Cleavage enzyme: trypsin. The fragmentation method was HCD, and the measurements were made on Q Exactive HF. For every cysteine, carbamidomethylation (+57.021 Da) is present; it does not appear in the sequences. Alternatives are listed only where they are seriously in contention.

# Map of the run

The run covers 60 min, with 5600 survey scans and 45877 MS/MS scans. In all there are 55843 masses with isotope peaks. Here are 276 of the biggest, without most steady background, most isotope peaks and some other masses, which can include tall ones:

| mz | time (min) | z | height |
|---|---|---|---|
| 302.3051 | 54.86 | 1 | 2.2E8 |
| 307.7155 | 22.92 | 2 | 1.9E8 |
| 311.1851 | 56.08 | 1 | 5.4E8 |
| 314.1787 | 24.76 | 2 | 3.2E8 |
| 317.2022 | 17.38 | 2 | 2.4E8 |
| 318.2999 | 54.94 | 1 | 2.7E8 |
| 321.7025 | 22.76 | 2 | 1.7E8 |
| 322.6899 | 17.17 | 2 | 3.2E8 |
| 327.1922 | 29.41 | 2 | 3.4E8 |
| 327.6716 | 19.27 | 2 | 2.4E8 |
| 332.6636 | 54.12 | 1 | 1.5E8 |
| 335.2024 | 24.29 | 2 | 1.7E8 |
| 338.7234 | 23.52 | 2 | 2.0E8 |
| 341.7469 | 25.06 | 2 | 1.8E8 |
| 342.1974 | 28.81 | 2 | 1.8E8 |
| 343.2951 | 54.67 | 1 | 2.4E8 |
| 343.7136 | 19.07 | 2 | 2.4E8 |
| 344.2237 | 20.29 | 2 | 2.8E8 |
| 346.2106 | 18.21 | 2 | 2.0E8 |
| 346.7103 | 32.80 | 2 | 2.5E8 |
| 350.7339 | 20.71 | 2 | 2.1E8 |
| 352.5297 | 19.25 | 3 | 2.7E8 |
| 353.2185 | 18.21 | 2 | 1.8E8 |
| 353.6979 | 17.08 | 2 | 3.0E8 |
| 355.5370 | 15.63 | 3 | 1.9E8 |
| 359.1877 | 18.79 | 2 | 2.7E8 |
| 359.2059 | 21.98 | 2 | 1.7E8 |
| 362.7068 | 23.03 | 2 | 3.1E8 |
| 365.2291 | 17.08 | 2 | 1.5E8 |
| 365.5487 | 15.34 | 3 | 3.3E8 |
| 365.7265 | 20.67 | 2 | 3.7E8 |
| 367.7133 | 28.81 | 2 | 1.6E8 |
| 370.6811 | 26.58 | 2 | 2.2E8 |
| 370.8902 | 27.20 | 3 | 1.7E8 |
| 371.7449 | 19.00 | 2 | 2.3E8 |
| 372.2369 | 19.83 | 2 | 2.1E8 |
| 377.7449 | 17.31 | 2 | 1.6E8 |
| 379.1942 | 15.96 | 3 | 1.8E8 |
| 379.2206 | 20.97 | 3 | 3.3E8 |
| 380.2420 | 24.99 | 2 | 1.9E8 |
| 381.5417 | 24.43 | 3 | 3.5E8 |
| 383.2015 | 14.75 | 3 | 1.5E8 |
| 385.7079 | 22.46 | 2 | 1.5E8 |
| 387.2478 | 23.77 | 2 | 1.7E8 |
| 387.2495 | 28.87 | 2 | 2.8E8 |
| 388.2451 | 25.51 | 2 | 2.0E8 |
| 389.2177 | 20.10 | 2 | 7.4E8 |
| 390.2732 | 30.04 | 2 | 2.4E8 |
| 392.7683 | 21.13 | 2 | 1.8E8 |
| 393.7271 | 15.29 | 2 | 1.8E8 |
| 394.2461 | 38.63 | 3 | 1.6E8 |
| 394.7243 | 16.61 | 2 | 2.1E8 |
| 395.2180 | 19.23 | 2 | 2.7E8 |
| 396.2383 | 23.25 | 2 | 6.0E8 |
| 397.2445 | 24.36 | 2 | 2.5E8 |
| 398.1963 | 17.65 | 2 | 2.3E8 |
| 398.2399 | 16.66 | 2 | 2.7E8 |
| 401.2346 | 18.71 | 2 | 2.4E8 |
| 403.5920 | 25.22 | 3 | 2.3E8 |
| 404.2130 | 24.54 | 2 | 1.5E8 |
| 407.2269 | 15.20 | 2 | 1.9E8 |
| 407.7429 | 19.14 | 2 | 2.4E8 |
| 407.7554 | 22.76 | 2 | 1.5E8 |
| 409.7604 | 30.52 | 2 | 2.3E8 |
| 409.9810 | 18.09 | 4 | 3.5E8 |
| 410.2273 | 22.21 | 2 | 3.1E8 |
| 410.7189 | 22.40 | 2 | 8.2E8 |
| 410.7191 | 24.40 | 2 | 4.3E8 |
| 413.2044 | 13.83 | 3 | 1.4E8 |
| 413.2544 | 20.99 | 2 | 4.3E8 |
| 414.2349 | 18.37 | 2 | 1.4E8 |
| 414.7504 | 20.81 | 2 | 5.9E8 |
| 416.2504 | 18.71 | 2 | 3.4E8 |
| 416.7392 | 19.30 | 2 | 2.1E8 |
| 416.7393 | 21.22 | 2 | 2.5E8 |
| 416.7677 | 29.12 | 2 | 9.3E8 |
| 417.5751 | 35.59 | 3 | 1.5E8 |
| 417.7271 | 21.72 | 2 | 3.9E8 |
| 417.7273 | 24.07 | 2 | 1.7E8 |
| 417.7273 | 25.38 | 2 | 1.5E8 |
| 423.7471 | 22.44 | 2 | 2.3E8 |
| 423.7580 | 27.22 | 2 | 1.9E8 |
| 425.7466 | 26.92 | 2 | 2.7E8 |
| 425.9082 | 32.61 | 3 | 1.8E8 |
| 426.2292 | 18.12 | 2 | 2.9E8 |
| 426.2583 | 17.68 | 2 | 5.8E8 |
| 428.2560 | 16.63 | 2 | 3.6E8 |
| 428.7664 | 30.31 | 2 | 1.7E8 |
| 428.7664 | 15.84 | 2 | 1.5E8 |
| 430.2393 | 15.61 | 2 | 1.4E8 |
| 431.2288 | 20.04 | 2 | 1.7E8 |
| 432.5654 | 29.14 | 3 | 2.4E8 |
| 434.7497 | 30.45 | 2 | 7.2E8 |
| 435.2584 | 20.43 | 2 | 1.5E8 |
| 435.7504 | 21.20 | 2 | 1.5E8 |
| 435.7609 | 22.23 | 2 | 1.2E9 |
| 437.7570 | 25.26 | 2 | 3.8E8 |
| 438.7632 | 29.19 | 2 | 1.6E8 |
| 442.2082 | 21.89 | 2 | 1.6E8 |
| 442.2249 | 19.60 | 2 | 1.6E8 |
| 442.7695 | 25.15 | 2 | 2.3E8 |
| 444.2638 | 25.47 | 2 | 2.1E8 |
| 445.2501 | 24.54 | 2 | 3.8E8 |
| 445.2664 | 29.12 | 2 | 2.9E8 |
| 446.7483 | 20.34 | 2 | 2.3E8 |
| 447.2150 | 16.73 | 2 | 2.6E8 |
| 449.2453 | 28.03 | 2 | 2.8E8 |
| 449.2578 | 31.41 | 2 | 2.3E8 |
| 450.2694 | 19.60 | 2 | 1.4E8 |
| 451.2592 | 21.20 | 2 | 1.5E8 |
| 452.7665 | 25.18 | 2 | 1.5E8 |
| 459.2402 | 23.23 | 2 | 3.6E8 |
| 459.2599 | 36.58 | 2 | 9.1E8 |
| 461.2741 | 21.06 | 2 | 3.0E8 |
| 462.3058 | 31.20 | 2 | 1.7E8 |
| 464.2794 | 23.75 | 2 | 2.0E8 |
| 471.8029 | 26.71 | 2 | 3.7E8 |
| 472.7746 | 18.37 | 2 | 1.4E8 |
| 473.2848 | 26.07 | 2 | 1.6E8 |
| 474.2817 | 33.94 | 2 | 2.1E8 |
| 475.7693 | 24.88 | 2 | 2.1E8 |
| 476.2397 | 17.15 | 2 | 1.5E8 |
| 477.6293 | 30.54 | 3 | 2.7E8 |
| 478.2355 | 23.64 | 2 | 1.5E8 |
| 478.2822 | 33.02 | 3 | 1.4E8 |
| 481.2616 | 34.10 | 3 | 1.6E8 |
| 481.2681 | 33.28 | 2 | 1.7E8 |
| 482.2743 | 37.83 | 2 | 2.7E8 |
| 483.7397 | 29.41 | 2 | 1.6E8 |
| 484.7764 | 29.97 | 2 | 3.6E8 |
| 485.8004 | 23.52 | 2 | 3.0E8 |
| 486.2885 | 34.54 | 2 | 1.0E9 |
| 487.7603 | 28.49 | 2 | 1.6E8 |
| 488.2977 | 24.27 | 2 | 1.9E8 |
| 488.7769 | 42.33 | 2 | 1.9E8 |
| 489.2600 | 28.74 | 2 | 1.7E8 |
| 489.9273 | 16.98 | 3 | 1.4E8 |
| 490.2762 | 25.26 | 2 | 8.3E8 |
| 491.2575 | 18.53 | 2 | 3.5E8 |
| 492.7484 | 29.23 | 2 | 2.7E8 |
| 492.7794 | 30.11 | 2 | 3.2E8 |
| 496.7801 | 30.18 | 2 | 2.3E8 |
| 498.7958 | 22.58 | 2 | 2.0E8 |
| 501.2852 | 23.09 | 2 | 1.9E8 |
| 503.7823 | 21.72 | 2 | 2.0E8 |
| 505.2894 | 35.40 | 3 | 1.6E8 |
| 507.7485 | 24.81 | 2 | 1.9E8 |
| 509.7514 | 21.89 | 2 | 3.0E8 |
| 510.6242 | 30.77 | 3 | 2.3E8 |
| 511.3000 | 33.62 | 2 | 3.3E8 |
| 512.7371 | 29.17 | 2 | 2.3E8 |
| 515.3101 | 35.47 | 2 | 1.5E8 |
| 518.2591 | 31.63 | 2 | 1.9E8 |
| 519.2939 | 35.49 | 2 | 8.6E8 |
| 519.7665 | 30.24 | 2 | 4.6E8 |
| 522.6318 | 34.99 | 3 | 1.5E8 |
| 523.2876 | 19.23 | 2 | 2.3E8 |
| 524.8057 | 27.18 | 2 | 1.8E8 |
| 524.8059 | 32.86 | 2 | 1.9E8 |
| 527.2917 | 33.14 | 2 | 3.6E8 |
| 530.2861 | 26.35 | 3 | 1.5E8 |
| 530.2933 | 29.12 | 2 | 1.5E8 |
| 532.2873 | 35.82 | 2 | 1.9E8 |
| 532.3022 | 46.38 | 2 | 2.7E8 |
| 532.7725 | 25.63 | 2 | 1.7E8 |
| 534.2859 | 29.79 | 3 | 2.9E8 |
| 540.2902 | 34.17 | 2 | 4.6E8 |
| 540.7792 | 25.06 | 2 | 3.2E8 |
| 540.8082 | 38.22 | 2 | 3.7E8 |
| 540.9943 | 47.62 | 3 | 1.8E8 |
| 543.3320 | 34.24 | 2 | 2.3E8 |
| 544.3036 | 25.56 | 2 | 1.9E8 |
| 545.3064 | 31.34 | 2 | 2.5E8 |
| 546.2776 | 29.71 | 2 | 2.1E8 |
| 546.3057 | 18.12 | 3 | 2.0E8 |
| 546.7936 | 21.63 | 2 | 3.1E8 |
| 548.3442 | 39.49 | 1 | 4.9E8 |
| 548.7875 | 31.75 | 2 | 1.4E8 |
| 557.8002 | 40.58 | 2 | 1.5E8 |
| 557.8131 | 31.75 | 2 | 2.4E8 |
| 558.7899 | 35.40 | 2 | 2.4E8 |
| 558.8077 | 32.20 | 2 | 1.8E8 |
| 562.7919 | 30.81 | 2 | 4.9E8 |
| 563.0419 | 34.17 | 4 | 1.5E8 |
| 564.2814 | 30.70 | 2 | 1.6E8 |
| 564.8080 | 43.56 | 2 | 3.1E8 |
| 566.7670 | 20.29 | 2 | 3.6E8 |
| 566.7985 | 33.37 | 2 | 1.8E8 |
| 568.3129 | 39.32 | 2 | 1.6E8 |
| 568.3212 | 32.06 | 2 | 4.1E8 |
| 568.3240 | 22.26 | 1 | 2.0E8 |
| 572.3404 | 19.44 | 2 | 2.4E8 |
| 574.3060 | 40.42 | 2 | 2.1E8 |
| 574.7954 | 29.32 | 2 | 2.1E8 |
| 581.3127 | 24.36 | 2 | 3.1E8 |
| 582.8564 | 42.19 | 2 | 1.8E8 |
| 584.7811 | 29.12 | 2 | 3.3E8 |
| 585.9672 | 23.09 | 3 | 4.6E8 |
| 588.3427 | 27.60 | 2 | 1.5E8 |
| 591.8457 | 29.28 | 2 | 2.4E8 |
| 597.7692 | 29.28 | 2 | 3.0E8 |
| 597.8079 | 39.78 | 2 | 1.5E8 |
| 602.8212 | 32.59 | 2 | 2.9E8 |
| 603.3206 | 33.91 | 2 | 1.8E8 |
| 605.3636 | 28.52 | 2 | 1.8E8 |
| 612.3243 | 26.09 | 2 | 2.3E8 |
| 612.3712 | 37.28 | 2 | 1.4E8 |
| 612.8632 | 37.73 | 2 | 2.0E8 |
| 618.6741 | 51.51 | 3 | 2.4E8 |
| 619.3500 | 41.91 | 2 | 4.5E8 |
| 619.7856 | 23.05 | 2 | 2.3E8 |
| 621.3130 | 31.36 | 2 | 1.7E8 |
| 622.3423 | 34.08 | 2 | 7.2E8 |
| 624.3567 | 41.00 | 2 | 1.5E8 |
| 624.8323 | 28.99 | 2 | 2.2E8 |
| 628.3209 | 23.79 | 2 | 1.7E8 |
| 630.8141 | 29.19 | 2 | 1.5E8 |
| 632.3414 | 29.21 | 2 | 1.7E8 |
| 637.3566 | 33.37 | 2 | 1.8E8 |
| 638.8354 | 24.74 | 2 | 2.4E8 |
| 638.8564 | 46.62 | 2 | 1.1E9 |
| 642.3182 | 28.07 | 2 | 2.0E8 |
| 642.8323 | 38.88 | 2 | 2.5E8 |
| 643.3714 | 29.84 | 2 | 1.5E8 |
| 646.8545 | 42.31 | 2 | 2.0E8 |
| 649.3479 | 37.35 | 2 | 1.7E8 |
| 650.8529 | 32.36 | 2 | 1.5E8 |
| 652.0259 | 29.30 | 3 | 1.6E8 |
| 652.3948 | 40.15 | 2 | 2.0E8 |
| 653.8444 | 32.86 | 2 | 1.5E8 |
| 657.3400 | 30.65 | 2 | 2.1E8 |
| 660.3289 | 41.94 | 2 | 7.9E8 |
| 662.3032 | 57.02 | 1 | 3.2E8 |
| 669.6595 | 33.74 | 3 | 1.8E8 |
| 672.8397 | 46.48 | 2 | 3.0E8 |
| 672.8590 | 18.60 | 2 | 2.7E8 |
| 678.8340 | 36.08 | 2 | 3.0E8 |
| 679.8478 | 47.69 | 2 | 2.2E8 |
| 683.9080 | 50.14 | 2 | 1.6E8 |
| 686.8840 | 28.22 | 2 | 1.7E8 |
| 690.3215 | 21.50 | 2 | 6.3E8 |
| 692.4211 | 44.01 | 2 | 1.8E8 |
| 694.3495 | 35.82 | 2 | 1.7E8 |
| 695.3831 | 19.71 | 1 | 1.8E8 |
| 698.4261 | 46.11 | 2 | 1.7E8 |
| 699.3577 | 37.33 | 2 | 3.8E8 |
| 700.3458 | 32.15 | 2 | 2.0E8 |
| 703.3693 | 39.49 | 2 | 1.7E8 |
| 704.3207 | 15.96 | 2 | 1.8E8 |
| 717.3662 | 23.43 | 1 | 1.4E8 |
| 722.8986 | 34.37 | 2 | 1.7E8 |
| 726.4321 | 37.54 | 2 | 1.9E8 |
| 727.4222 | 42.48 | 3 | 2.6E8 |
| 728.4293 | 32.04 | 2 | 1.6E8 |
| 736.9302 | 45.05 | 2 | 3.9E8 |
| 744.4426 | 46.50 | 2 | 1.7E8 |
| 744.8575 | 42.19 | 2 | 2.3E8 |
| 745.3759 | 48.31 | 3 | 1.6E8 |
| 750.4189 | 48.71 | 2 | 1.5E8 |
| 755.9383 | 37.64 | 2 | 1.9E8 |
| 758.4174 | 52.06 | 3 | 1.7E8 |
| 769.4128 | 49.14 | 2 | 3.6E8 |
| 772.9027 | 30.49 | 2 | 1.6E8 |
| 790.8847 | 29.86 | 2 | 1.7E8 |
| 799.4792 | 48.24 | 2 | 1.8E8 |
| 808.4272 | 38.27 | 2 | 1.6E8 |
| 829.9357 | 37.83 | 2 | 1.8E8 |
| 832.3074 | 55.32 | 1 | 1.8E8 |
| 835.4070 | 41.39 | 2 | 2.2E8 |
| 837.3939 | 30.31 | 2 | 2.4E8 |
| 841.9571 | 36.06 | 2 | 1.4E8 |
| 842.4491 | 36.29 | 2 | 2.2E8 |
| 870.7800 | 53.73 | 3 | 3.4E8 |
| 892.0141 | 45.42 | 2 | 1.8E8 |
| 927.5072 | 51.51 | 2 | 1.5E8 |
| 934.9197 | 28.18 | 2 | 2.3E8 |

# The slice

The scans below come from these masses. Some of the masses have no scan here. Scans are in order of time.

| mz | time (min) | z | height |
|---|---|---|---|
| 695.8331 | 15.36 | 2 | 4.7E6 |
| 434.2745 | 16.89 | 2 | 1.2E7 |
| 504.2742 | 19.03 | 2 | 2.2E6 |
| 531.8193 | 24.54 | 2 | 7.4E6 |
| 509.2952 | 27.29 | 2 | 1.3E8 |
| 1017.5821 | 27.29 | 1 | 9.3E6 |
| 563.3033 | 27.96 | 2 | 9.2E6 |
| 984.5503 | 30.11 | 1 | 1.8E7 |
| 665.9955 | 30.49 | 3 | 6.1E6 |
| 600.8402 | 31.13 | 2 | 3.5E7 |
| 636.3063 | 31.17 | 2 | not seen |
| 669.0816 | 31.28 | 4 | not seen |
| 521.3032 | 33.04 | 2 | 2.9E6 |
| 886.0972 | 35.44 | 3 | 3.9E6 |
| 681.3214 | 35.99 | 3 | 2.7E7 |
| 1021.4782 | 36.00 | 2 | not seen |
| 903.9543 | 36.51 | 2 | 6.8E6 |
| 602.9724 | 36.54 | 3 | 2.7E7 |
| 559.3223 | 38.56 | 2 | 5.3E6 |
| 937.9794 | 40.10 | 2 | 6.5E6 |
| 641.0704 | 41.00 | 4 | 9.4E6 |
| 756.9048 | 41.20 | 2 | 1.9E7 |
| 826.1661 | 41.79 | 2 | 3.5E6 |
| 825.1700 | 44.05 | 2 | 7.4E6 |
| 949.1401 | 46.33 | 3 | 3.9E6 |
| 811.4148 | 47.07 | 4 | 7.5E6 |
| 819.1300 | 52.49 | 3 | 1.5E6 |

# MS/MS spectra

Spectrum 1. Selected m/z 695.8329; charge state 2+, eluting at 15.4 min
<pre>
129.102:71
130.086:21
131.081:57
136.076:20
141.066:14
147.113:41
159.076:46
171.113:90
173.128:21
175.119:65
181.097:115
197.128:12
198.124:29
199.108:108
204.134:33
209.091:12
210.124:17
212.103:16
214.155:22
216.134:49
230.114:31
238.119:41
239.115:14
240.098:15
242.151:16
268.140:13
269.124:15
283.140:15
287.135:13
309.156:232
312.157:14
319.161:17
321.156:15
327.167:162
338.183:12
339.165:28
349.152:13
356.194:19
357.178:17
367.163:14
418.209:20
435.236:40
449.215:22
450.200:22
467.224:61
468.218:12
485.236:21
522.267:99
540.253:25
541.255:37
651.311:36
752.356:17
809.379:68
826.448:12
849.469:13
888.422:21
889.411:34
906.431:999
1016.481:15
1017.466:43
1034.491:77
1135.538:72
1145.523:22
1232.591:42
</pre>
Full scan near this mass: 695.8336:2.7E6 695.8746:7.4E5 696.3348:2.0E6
Matches:
- GTPTQPGTESPYR - 0.99
Fragment assignments:
mz,ion
906.43,y8
309.16,int. PTQ-H2O
327.17,int. PTQ
181.10,int. TP-H2O
199.11,int. TP
522.27,y4
171.11,int. TP-CO
1034.49,y9
1135.54,y10
809.38,y7
175.12,y1
467.22,b5-H2O
131.08,a2
159.08,b2
1017.47,y9-NH3
1232.59,y11
238.12,b3-H2O
435.24,y3
651.31,y5
889.41,y8-NH3
230.11,int. TQ
339.17,b4-H2O
888.42,y8-H2O
485.24,b5
136.08,immonium Y
418.21,y3-NH3
357.18,b4
752.36,y6
212.10,int. TQ-H2O
283.14,int. QPG
321.16,y2-NH3
1016.48,y9-H2O
141.07,b2-H2O
338.18,y2

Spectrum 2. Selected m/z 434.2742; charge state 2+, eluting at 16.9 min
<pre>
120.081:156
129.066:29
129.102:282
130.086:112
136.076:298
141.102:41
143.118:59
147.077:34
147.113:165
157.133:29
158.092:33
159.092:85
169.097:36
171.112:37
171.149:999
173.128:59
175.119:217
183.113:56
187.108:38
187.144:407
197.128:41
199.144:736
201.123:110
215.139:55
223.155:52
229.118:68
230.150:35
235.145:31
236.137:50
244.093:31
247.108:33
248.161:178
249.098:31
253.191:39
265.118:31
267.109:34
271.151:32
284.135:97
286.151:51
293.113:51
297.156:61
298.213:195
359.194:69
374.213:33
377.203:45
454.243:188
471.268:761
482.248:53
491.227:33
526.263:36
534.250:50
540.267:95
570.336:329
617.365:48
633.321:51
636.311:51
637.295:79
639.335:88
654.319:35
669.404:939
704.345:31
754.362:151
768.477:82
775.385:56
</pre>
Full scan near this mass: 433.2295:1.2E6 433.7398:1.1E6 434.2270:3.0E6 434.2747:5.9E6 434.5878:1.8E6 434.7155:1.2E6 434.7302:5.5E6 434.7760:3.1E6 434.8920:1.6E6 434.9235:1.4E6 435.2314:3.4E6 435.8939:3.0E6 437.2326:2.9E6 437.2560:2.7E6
Matches:
- VVVVPAQR - 0.99
Fragment assignments:
mz,ion
171.15,a2
669.40,y6
471.27,y4
199.14,b2
570.34,y5
175.12,y1
298.21,b3
454.24,y4-NH3
768.48,y7
297.16,int. PAQ
286.15,y2-NH3
236.14,y4++
141.10,int. PA-CO
197.13,int. VP
169.10,int. PA
158.09,y1-NH3
374.21,y3

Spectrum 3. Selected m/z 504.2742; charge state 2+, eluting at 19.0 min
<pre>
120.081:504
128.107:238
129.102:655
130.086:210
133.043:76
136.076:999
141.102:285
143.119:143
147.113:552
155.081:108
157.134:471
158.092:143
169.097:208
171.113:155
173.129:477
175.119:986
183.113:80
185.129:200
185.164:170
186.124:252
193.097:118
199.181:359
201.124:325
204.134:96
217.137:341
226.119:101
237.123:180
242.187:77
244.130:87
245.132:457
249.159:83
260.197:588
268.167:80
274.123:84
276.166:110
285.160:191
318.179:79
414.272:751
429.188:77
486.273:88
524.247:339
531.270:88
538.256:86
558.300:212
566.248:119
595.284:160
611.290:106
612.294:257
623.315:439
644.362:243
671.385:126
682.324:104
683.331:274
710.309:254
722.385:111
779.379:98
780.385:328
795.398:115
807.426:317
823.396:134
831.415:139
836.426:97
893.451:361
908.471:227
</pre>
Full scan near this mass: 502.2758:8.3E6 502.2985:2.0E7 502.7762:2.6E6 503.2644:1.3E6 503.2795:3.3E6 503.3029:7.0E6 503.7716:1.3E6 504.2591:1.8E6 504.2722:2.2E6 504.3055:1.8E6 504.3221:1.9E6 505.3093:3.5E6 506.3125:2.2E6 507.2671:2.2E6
Matches:
- VTYTEPGLK - 0.99
Fragment assignments:
mz,ion
136.08,immonium Y
414.27,y4
129.10,y1-H2O
260.20,y2
147.11,y1
173.13,a2
201.12,b2
807.43,y7
644.36,y6
908.47,y8
130.09,y1-NH3
268.17,int. PGL
183.11,b2-H2O
242.19,y2-H2O

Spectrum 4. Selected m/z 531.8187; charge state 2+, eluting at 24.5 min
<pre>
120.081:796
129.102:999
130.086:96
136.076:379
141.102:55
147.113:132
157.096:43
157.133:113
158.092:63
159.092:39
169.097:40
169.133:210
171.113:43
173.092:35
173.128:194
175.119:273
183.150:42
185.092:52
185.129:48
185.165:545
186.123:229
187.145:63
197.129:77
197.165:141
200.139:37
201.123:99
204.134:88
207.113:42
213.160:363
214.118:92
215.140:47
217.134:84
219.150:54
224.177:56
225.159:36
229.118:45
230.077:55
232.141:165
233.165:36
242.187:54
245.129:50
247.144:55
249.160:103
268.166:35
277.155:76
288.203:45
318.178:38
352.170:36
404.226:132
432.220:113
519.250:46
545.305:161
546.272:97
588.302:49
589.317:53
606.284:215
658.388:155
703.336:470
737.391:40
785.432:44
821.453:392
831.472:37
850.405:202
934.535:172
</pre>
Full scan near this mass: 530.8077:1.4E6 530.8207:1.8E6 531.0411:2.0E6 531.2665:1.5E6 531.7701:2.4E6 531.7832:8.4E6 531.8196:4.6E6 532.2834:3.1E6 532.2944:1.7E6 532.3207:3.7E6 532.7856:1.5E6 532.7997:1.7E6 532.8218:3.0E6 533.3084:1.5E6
Matches:
- KLYLLAEGR - 0.99
Fragment assignments:
mz,ion
821.45,y7
136.08,immonium Y
175.12,y1
934.54,y8
232.14,y2
545.31,y5
658.39,y6
432.22,y4
158.09,y1-NH3
224.18,b2-H2O
242.19,b2
225.16,b2-NH3

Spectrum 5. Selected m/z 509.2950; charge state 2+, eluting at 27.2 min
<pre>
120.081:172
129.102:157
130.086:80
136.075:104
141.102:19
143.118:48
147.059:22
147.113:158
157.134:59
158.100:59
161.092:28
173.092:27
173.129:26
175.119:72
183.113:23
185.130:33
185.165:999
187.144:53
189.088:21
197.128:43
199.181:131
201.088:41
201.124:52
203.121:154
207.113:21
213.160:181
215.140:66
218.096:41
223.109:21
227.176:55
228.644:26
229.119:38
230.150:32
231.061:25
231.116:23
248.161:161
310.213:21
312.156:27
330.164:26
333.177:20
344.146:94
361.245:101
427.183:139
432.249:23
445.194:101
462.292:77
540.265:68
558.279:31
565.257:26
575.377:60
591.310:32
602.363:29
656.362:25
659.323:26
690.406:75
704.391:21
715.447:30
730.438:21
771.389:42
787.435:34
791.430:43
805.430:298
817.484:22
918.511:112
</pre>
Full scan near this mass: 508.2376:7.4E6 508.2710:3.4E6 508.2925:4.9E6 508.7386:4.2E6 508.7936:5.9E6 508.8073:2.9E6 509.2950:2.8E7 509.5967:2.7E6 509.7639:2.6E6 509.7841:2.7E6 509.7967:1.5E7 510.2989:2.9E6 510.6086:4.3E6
Matches:
- VLDDLTLTK - 0.99
Fragment assignments:
mz,ion
185.17,a2
805.43,y7
213.16,b2
248.16,y2
147.11,y1
129.10,y1-H2O
918.51,y8
361.25,y3
445.19,int. DDLT
344.15,int. LDD
130.09,y1-NH3
462.29,y4
690.41,y6
215.14,int. LT
575.38,y5
187.14,int. LT-CO
201.12,int. LD-CO
197.13,int. LT-H2O
229.12,int. LD
230.15,y2-H2O
312.16,int. DLT-H2O
330.16,int. DLT
231.06,int. DD

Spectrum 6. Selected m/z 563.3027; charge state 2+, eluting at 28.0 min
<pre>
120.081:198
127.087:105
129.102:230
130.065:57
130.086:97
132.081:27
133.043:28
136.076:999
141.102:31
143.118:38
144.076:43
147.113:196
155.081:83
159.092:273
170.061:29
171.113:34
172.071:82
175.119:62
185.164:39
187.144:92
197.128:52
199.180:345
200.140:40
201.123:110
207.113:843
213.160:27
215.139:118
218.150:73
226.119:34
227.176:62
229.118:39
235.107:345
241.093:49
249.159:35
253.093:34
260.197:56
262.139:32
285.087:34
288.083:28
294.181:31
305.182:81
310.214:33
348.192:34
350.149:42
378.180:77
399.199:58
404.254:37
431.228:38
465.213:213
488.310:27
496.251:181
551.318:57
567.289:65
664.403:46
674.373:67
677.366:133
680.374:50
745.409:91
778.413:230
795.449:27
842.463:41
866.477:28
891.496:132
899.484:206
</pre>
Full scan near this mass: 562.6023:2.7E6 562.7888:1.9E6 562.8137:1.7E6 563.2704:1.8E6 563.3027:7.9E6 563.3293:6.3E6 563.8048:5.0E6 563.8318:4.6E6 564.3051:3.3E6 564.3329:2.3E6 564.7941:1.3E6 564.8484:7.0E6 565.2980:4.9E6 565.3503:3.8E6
Matches:
- AYLTLVSCAK - 0.99
Fragment assignments:
mz,ion
136.08,immonium Y
207.11,a2
235.11,b2
778.41,y7
129.10,y1-H2O
465.21,y4
147.11,y1
677.37,y6
891.50,y8
215.14,int. LT
201.12,y2-NH3
130.09,y1-NH3
187.14,int. LT-CO
378.18,y3
218.15,y2
197.13,int. LT-H2O
200.14,y2-H2O
185.16,int. LV-CO
431.23,b4-H2O
348.19,b3
133.04,immonium C(cam)
213.16,int. LV
Likely co-fragmented peptide: AYWDDGAQVLAPHDK, 3+, precursor 562.60. Ions: y2 262.14, y3 399.20, y4 496.25, y5 567.29, y6 680.37

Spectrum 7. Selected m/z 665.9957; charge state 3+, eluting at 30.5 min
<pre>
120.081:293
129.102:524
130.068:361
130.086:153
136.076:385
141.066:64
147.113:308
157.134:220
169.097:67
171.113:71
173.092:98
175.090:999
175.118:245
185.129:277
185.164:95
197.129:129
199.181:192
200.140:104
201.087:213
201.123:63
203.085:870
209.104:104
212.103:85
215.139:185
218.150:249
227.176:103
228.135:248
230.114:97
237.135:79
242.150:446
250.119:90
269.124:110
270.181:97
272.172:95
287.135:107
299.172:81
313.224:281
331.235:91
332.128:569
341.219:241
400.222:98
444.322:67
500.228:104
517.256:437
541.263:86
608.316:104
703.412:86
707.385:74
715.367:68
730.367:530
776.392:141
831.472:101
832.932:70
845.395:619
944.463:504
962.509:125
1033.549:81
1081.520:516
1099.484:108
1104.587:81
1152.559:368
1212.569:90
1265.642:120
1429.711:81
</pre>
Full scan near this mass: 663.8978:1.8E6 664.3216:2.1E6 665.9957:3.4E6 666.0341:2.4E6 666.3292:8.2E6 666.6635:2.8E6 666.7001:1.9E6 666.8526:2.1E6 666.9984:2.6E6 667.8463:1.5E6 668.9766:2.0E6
Matches:
- MAELGTQLAHVDGGVPNMR - 0.99
Fragment assignments:
mz,ion
175.09,a2
203.09,b2
845.40,y8
332.13,b3
730.37,y7
1081.52,y10
944.46,y9
242.15,int. QL
517.26,y4
1152.56,y11
185.13,int. LA
175.12,y1
157.13,int. LA-CO
201.09,int. AE
776.39,y15++
197.13,int. VP
1265.64,y12
269.12,int. GTQ-H2O
287.14,int. GTQ
500.23,y4-NH3
209.10,int. AH
400.22,int. LGTQ
173.09,int. AE-CO
230.11,int. TQ
541.26,y10++
212.10,int. PN
237.14,int. HV
171.11,int. LG
832.93,y16++

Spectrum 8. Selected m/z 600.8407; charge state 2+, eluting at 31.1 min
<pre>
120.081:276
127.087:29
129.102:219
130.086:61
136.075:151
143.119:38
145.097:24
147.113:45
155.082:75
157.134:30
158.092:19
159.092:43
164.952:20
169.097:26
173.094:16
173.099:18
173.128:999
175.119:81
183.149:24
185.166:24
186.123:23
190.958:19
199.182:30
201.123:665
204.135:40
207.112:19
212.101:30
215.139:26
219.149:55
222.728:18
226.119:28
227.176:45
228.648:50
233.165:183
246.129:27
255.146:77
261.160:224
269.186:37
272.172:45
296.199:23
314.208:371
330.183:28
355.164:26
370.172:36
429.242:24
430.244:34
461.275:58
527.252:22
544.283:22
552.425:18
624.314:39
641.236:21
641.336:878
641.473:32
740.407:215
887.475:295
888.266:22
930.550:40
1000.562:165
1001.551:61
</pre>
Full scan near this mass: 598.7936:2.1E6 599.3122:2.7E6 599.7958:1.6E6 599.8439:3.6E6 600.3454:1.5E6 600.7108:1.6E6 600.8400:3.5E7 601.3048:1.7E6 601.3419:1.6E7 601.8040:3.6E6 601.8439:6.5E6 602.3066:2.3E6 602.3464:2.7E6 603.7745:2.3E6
Matches:
- SILFVPNSAPR - 0.99
Fragment assignments:
mz,ion
173.13,a2
641.34,y6
201.12,b2
314.21,b3
887.48,y8
120.08,immonium F
261.16,int. LF
740.41,y7
233.17,int. LF-CO
1000.56,y9
175.12,y1
255.15,y2-NH3
461.28,b4
227.18,int. IL
272.17,y2
624.31,y6-NH3
370.17,int. PNSA
430.24,y4
199.18,int. IL-CO
212.10,int. PN
169.10,int. AP
296.20,b3-H2O
527.25,y5-NH3
544.28,y5
158.09,y1-NH3

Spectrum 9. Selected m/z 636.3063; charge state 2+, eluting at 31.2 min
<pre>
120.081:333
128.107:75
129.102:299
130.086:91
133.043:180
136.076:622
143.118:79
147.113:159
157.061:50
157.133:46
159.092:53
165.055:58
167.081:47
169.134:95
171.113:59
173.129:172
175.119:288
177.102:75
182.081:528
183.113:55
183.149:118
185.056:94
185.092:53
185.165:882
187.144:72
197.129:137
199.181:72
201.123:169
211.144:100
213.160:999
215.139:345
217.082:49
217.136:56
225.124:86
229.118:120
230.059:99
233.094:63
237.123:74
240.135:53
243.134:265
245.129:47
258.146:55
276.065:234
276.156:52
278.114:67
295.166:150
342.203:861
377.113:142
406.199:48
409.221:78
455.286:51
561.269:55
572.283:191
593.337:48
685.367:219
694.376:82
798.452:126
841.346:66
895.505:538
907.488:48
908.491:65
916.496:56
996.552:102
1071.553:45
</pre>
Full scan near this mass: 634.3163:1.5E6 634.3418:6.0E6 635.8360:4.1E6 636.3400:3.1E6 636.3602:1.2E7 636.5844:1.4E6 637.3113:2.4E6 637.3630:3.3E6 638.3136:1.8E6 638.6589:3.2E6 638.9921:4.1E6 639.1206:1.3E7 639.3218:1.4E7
Matches:
- CDTPLLYYAR - 0.99
Fragment assignments:
mz,ion
136.08,immonium Y
895.51,y7
175.12,y1
276.07,b2
685.37,y5
572.28,y4
133.04,a1
377.11,b3
798.45,y6
996.55,y8
409.22,y3

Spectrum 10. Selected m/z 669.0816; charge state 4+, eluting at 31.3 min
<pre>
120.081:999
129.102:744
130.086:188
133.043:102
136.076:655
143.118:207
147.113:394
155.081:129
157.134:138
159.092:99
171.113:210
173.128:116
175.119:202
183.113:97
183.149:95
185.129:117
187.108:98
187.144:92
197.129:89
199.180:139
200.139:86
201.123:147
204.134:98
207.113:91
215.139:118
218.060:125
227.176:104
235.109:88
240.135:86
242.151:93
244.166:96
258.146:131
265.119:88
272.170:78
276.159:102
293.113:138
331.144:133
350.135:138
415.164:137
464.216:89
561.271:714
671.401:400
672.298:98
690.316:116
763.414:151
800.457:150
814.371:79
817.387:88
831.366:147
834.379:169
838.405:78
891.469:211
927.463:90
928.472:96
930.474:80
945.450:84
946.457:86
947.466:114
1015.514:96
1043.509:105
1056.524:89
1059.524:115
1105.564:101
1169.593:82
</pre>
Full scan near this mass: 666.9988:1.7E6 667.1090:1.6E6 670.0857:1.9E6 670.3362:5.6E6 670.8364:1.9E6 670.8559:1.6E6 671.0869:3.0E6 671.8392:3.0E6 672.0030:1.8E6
Matches:
- CGIKQEDIITCRPADLLEPGMEK - 0.90
Fragment assignments:
mz,ion
129.10,y1-H2O
561.27,y5
147.11,y1
130.09,y1-NH3
831.37,b7
415.16,int. EPGM
331.14,b3
258.15,y2-H2O
218.06,b2
690.32,y6
276.16,y2
133.04,a1
1105.56,b19++
672.30,y6-H2O
464.22,y4

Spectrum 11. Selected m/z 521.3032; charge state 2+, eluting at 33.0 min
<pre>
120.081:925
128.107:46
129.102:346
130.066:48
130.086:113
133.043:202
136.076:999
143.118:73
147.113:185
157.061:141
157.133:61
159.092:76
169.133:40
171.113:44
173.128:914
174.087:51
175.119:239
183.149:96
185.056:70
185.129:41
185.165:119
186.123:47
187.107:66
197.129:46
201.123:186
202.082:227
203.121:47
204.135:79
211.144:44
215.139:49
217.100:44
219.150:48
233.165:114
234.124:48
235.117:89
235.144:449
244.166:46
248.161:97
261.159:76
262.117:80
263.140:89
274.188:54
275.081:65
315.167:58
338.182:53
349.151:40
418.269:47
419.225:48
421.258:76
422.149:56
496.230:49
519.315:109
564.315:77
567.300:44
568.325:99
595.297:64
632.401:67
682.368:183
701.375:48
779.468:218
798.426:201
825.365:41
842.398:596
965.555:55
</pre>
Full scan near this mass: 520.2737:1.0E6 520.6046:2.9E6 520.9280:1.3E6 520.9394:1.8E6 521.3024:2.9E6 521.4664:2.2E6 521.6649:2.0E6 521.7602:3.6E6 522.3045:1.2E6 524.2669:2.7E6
Matches:
- YVFLTGITK - 0.99
Fragment assignments:
mz,ion
136.08,immonium Y
120.08,immonium F
235.14,a2
129.10,y1-H2O
779.47,y7
201.12,y4-NH3++
147.11,y1
130.09,y1-NH3
519.32,y5
248.16,y2
263.14,b2
632.40,y6
418.27,y4

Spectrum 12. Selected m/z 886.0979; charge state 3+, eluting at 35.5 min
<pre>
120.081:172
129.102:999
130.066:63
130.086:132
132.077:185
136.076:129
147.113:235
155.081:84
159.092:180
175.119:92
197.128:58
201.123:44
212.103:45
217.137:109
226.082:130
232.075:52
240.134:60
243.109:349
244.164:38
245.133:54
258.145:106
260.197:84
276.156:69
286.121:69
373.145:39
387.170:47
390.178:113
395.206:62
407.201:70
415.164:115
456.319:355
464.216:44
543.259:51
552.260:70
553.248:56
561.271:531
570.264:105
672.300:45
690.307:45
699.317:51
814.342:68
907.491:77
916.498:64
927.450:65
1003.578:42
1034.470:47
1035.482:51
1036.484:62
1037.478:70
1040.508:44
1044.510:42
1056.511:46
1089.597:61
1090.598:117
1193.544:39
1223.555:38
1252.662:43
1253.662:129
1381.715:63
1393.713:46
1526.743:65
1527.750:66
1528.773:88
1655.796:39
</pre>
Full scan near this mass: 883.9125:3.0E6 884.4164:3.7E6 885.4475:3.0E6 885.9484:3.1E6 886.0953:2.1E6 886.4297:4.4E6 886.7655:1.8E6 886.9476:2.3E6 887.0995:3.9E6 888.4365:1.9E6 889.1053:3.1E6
Against scan 10, this peptide measures about 17.03 Da lighter. Shared peaks include scan 10's y1, y2, y4, y5 and y6. Shifted by that mass: that scan's b7 to 814.34.
Matches:
- CGIKQ[Ammonia-loss]EDIITCRPADLLEPGMEK - 0.70
Fragment assignments:
mz,ion
129.10,y1-H2O
561.27,y5
147.11,y1
130.09,y1-NH3
415.16,int. EPGM
258.15,y2-H2O
570.26,b5
407.20,y3
552.26,b5-H2O
286.12,int. PGM
276.16,y2
814.34,b7
927.45,b16++
130.07,y2-NH3++
553.25,b5-NH3
1035.48,y18-NH3++
699.32,b6
543.26,y5-H2O
672.30,y6-H2O
690.31,y6
1040.51,b9
464.22,y4

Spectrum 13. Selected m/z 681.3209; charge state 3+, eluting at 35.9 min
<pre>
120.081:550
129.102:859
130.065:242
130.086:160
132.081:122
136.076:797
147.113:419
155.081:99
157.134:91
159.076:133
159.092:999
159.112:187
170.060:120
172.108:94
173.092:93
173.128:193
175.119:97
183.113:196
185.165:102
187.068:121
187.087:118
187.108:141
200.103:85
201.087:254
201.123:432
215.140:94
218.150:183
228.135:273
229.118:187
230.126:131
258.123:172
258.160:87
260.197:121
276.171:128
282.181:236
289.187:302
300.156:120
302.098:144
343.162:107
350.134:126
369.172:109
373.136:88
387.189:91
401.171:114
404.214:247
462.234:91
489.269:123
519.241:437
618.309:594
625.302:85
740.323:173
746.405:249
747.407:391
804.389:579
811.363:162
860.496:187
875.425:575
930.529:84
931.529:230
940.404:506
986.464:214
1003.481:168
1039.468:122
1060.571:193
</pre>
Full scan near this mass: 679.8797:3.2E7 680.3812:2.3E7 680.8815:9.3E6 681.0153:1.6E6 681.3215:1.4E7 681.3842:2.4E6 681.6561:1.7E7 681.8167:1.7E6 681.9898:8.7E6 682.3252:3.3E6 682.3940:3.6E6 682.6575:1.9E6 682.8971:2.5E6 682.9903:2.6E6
Matches:
- FKDAYDAEVQAWVDDAAK - 0.99
Fragment assignments:
mz,ion
159.09,immonium W
129.10,y1-H2O
136.08,immonium Y
618.31,y6
804.39,y7
875.43,y8
120.08,immonium F
940.40,b8
519.24,y5
201.12,y2-NH3
147.11,y1
289.19,y3
228.14,int. VQ
201.09,int. AE
404.21,y4
986.46,y9-NH3
229.12,int. EV
218.15,y2
740.32,b6
258.12,int. AW
1003.48,y9
811.36,b7
130.09,y1-NH3
302.10,int. DDA
276.17,b2
350.13,int. DAY
1039.47,b9
300.16,int. AEV
172.11,int. QA-CO
173.09,int. AE-CO
462.23,b4
387.19,y4-NH3
373.14,int. DDAA
258.16,b2-H2O
200.10,int. QA
625.30,b5

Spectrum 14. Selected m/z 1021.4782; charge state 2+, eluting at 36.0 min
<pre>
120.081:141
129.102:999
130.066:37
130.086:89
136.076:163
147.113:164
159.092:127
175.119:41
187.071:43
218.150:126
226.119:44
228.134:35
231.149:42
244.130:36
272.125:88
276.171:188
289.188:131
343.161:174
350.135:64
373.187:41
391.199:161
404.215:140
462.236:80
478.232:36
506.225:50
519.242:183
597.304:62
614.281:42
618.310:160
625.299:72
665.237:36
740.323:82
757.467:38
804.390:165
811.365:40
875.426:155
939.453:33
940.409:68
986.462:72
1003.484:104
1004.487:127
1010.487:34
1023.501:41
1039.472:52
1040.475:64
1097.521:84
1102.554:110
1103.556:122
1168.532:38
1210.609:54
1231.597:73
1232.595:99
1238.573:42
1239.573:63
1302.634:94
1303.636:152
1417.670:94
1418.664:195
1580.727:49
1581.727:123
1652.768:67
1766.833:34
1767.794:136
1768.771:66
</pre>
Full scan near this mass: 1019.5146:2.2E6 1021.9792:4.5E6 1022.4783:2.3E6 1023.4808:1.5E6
Same neutral mass as scan 13, at another charge and at about the same time. Recurring here: scan 13's y2, y3, y4, y5, y6, y7, y8 and y9.
Matches:
- FKDAYDAEVQAWVDDAAK - 0.99
Fragment assignments:
mz,ion
129.10,y1-H2O
276.17,b2
519.24,y5
804.39,y7
147.11,y1
136.08,immonium Y
391.20,b3
618.31,y6
875.43,y8
120.08,immonium F
404.22,y4
289.19,y3
1004.49,y9 iso1
159.09,immonium W
218.15,y2
1103.56,y10 iso1
1102.55,y10
1003.48,y9
1232.60,y11 iso1
1302.63,y12
1417.67,y13
130.09,y1-NH3
740.32,b6
462.24,b4
1231.60,y11
625.30,b5
986.46,y9-NH3
940.41,b8
1040.48,b9 iso1
350.14,int. DAY
1239.57,b11 iso1
597.30,a5
1039.47,b9
1580.73,y14
187.07,int. DA
1238.57,b11
373.19,b3-H2O
811.37,b7
244.13,int. KD
478.23,int. KDAY
228.13,int. VQ

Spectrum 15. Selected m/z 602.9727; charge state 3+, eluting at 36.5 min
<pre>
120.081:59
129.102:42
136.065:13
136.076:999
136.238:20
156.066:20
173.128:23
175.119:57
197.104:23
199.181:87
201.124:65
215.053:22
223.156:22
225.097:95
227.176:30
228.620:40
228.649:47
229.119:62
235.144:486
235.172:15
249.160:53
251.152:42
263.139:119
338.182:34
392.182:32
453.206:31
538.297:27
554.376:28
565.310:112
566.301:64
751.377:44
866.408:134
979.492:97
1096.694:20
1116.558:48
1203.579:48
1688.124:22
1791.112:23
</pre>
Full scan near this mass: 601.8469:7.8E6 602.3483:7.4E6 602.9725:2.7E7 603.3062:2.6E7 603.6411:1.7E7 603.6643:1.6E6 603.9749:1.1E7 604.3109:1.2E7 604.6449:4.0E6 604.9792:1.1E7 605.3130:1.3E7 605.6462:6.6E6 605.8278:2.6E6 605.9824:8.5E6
Matches:
- VYLDLSHIDADYLNR - 0.99
Fragment assignments:
mz,ion
136.08,immonium Y
235.14,a2
866.41,y7
263.14,b2
565.31,y4
979.49,y8
225.10,int. SH
201.12,int. LS
229.12,int. LD
175.12,y1
1116.56,y9
1203.58,y10
751.38,y6
251.15,int. HI
338.18,int. LSH
392.18,int. YLD
197.10,int. SH-CO
173.13,int. LS-CO
223.16,int. HI-CO

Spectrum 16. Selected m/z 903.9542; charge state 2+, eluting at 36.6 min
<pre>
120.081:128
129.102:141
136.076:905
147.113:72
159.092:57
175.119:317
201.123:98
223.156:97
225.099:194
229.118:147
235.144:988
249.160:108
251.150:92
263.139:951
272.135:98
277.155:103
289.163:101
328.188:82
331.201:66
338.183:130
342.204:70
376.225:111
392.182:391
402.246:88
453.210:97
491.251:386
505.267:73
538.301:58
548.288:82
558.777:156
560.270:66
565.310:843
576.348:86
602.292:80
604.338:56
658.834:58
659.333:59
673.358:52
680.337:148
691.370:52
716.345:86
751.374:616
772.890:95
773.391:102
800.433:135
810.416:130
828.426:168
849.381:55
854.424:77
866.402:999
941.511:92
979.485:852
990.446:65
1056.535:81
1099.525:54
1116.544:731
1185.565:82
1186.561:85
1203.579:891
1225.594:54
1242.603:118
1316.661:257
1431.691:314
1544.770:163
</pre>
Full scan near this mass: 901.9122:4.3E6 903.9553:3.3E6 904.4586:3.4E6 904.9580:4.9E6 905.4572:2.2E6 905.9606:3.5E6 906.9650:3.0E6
Same neutral mass as scan 15, at another charge and at about the same time. Shared peaks include scan 15's b2, y1, y4, y6, y7, y8, y9 and y10.
Matches:
- VYLDLSHIDADYLNR - 0.99
Fragment assignments:
mz,ion
866.40,y7
235.14,a2
263.14,b2
136.08,immonium Y
1203.58,y10
979.49,y8
565.31,y4
1116.54,y9
751.37,y6
392.18,int. YLD
491.25,b4
175.12,y1
1431.69,y12
1316.66,y11
225.10,int. SH
828.43,b7
1544.77,y13
558.78,y9++
680.34,y5
229.12,int. LD
800.43,a7
810.42,b7-H2O
338.18,int. LSH
1242.60,b11
376.23,b3
249.16,int. YL-CO
277.16,int. YL
773.39,y13++ iso1
289.16,y2
201.12,int. LS
272.14,y2-NH3
453.21,int. DLSH
223.16,int. HI-CO
772.89,y13++
251.15,int. HI
941.51,b8
402.25,y3
716.35,y12++
1186.56,y10-NH3
1185.57,y10-H2O
548.29,y4-NH3
1056.54,b9
602.29,y10++
854.42,y14++
505.27,int. YLDL
342.20,int. LDL
659.33,y11++ iso1
658.83,y11++
604.34,b5
849.38,y7-NH3
1099.53,y9-NH3
691.37,b6
673.36,b6-H2O

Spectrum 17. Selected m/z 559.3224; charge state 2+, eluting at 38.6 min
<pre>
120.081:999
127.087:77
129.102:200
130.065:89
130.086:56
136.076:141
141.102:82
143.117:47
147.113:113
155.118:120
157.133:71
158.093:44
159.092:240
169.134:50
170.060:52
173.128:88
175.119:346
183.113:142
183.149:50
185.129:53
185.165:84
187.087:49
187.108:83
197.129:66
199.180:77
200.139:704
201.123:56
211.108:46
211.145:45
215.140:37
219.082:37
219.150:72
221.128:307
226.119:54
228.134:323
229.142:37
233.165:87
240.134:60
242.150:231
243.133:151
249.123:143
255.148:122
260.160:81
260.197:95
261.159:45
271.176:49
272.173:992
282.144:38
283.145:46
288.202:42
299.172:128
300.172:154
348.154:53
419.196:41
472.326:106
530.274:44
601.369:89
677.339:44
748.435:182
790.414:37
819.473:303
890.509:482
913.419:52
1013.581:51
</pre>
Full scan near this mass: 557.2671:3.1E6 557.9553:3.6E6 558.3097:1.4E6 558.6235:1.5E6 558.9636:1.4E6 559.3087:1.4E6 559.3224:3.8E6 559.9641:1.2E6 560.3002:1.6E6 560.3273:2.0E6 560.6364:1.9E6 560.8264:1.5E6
Matches:
- NLAAFEAIIR - 0.99
Fragment assignments:
mz,ion
120.08,immonium F
200.14,a2
890.51,y8
175.12,y1
228.13,b2
819.47,y7
748.44,y6
299.17,b3
472.33,y4
601.37,y5
157.13,int. LA-CO
185.13,int. LA
348.15,int. AFE
271.18,a3
211.11,b2-NH3
158.09,y1-NH3
288.20,y2
419.20,int. AAFE
282.14,b3-NH3

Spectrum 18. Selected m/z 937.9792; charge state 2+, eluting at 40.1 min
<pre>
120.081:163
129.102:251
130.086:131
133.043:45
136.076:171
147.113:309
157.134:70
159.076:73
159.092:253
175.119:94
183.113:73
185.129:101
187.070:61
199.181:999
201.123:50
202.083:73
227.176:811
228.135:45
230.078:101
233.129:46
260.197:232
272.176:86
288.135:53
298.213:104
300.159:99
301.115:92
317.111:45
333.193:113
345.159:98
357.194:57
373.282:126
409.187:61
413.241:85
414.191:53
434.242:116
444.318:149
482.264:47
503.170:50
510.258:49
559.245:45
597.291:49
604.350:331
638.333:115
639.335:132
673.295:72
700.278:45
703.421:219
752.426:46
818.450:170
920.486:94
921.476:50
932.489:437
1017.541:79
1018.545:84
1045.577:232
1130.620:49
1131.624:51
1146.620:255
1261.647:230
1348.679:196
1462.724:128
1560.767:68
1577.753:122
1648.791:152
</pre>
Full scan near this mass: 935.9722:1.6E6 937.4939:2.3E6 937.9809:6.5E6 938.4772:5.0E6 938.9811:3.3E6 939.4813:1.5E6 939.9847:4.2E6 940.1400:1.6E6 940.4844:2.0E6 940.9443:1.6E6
Matches:
- ILADNSDTLNDVCALLK - 0.99
Fragment assignments:
mz,ion
199.18,a2
227.18,b2
932.49,y8
604.35,y5
147.11,y1
1146.62,y10
129.10,y1-H2O
1045.58,y9
260.20,y2
1261.65,y11
703.42,y6
1348.68,y12
818.45,y7
1648.79,y15
444.32,y4
130.09,y1-NH3
1462.72,y13
373.28,y3
1577.75,y14
298.21,b3
230.08,int. DN
185.13,int. LA
300.16,int. LAD
345.16,int. CAL
301.12,int. ADN
413.24,b4
202.08,int. NS
159.08,int. AD-CO
157.13,int. LA-CO
187.07,int. AD
510.26,b5-NH3
597.29,b6-NH3
228.14,int. LN
133.04,immonium C(cam)
317.11,int. DNS

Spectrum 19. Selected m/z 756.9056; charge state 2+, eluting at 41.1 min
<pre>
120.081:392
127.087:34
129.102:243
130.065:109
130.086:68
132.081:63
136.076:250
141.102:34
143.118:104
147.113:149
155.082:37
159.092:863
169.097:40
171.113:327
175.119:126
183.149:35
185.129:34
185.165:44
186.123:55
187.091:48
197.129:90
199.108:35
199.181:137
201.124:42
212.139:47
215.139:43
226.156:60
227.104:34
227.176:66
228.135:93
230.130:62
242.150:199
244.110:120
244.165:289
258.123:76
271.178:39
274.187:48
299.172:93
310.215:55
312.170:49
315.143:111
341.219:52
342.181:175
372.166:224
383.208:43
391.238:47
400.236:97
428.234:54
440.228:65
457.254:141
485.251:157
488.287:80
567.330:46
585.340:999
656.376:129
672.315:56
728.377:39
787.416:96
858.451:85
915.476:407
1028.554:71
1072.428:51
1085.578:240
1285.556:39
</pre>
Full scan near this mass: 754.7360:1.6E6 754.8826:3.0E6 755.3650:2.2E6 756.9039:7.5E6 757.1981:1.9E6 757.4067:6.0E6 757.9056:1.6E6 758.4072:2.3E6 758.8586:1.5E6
Matches:
- IGAWGIGAMAPPFPK - 0.99
Fragment assignments:
mz,ion
585.34,y5
159.09,immonium W
915.48,y9
120.08,immonium F
171.11,b2
244.17,y2
129.10,y1-H2O
1085.58,y11
372.17,int. GAWG
242.15,b3
342.18,int. PPF
485.25,b5
147.11,y1
457.25,a5
656.38,y6
244.11,int. WG
315.14,int. GAW
143.12,a2
787.42,y7
228.14,int. GIG
299.17,int. GIGA
858.45,y8
488.29,y4
258.12,int. AW
1028.55,y10
130.09,y1-NH3
230.13,int. AW-CO
226.16,y2-H2O
391.24,y3
169.10,int. AP
141.10,int. AP-CO

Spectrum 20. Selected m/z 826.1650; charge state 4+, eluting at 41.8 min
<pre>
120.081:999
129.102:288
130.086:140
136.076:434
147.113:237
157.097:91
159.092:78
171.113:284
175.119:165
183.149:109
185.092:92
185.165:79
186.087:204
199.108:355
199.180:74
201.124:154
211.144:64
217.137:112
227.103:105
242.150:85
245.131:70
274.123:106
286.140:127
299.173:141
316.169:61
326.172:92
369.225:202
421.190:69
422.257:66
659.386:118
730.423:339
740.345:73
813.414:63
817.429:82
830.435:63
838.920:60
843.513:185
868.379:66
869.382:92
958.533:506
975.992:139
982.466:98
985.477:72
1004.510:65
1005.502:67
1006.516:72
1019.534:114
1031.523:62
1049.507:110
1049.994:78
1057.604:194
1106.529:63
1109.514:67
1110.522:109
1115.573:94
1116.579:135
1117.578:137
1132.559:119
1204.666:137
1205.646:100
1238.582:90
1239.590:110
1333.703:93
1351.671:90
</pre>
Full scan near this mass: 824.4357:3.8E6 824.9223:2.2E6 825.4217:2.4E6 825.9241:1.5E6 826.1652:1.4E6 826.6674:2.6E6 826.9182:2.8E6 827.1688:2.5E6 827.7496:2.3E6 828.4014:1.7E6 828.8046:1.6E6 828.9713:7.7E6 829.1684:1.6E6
Matches: not identified

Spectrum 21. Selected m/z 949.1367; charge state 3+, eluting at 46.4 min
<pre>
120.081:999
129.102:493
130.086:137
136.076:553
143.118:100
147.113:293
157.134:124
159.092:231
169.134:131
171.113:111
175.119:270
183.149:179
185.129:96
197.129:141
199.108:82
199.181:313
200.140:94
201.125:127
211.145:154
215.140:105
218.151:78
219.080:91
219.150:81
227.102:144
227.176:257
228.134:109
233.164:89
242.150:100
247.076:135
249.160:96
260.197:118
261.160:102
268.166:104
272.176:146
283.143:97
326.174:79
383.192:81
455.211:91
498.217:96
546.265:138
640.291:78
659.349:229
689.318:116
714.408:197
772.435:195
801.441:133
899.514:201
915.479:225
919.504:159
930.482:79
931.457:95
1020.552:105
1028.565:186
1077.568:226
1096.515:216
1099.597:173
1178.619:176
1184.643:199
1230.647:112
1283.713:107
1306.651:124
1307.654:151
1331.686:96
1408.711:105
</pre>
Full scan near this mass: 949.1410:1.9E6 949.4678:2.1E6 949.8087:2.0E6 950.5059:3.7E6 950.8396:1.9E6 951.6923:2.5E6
Matches:
- KQELFMGDFPLMTETGTFIINGAER - 0.99
Fragment assignments:
mz,ion
120.08,b2-H2O++
175.12,y1
659.35,y6
1077.57,y10
1096.52,b9
772.44,y7
1178.62,y11
919.50,y8
1307.65,y12
546.27,y5
1306.65,b11
1020.55,y9
1408.71,y13

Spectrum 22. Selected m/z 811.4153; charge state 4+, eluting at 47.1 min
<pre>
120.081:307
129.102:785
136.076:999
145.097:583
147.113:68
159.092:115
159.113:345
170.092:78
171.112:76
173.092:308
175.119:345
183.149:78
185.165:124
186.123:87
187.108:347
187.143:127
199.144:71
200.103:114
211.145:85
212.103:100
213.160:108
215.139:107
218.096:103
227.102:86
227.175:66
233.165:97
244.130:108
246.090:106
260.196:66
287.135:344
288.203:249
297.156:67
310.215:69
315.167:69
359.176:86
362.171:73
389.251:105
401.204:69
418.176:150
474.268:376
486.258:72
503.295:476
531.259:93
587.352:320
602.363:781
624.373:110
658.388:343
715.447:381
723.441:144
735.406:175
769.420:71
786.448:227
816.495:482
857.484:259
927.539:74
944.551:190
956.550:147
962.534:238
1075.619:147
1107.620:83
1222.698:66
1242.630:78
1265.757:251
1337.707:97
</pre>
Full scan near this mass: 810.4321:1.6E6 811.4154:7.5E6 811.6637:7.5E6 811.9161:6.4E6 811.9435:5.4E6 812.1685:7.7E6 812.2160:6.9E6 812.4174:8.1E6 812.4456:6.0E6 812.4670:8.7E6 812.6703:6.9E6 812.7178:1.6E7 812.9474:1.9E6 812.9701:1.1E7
Matches:
- TANMLFGKEWDELTKEELYQTLVNTIR - 0.99
Fragment assignments:
mz,ion
136.08,immonium Y
602.36,y5
145.10,a2
816.50,y7
503.30,y4
715.45,y6
175.12,y1
287.14,b3
173.09,b2
120.08,immonium F
288.20,y2
944.55,y8
418.18,b4
187.14,int. LT-CO
185.17,int. LV-CO
159.09,immonium W
213.16,int. LV
215.14,int. LT
246.09,int. NM
389.25,y3
218.10,int. NM-CO
531.26,b5
186.12,y3-H2O++
359.18,int. NML
1107.62,y9
315.17,int. GKE
297.16,int. GKE-H2O
Likely co-fragmented peptide: IKEATNAQTGDLLLVVADKPLVVAQALGELR, 4+, precursor 812.22. Ions: y4 474.27, y5 587.35, y6 658.39, y7 786.45, y8 857.48, y9 956.55, b12 1242.63, y12 1265.76

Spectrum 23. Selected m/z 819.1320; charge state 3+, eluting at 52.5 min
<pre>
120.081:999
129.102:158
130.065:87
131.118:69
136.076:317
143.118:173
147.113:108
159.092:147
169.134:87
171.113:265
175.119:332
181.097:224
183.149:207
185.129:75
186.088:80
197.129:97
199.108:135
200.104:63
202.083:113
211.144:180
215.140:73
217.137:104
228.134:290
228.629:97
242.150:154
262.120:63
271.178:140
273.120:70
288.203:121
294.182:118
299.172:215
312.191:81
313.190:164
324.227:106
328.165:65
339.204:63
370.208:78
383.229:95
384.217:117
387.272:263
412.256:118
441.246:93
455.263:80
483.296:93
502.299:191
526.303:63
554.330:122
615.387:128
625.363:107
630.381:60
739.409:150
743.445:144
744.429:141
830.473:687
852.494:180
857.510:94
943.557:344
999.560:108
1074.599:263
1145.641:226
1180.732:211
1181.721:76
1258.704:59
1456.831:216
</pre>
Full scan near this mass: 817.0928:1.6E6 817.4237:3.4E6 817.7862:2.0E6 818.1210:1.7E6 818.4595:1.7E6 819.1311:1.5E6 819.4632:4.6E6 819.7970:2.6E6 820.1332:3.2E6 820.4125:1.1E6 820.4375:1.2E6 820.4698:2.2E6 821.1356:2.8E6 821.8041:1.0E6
Matches:
- VAGALAAANIFPTLAMISQLDVIR - 0.99
Fragment assignments:
mz,ion
120.08,immonium F
830.47,y7
943.56,y8
175.12,y1
228.13,b3
171.11,b2
1074.60,y9
387.27,y3
1145.64,y10
181.10,int. PT-H2O
1456.83,y13
299.17,b4
502.30,y4
852.49,b10
143.12,a2
313.19,int. AGAL
242.15,int. QL
739.41,b9
743.45,y6
271.18,y2-NH3
199.11,int. PT
615.39,y5
554.33,b7
288.20,y2
412.26,b5
294.18,int. PTL-H2O
999.56,b11
625.36,b8
197.13,int. TL-H2O
383.23,int. PTLA
483.30,b6
312.19,int. PTL
186.09,int. AN
370.21,int. AANI
185.13,int. AL
215.14,int. TL
328.17,int. AAAN
200.10,int. AGA

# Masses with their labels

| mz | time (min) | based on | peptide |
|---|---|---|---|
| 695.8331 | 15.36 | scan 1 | GTPTQPGTESPYR |
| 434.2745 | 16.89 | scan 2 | VVVVPAQR |
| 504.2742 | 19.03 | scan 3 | VTYTEPGLK |
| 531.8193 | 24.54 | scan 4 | KLYLLAEGR |
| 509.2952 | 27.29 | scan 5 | VLDDLTLTK |
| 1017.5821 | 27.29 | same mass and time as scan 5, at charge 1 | VLDDLTLTK |
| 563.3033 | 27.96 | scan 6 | AYLTLVSCAK |
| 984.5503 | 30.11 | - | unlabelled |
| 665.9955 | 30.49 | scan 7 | MAELGTQLAHVDGGVPNMR |
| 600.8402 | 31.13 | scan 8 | SILFVPNSAPR |
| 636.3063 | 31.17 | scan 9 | CDTPLLYYAR |
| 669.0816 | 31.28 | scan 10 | CGIKQEDIITCRPADLLEPGMEK |
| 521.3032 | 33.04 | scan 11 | YVFLTGITK |
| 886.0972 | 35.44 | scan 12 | CGIKQ[Ammonia-loss]EDIITCRPADLLEPGMEK (uncertain) |
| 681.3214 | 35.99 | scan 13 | FKDAYDAEVQAWVDDAAK |
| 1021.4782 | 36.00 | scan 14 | FKDAYDAEVQAWVDDAAK |
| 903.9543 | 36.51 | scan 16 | VYLDLSHIDADYLNR |
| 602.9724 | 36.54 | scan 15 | VYLDLSHIDADYLNR |
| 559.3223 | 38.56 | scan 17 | NLAAFEAIIR |
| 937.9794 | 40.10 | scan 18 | ILADNSDTLNDVCALLK |
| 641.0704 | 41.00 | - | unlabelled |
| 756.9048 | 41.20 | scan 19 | IGAWGIGAMAPPFPK |
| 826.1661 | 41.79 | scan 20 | unlabelled |
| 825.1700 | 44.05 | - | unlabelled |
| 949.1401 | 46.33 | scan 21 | KQELFMGDFPLMTETGTFIINGAER |
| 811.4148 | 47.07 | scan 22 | TANMLFGKEWDELTKEELYQTLVNTIR |
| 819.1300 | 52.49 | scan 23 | VAGALAAANIFPTLAMISQLDVIR |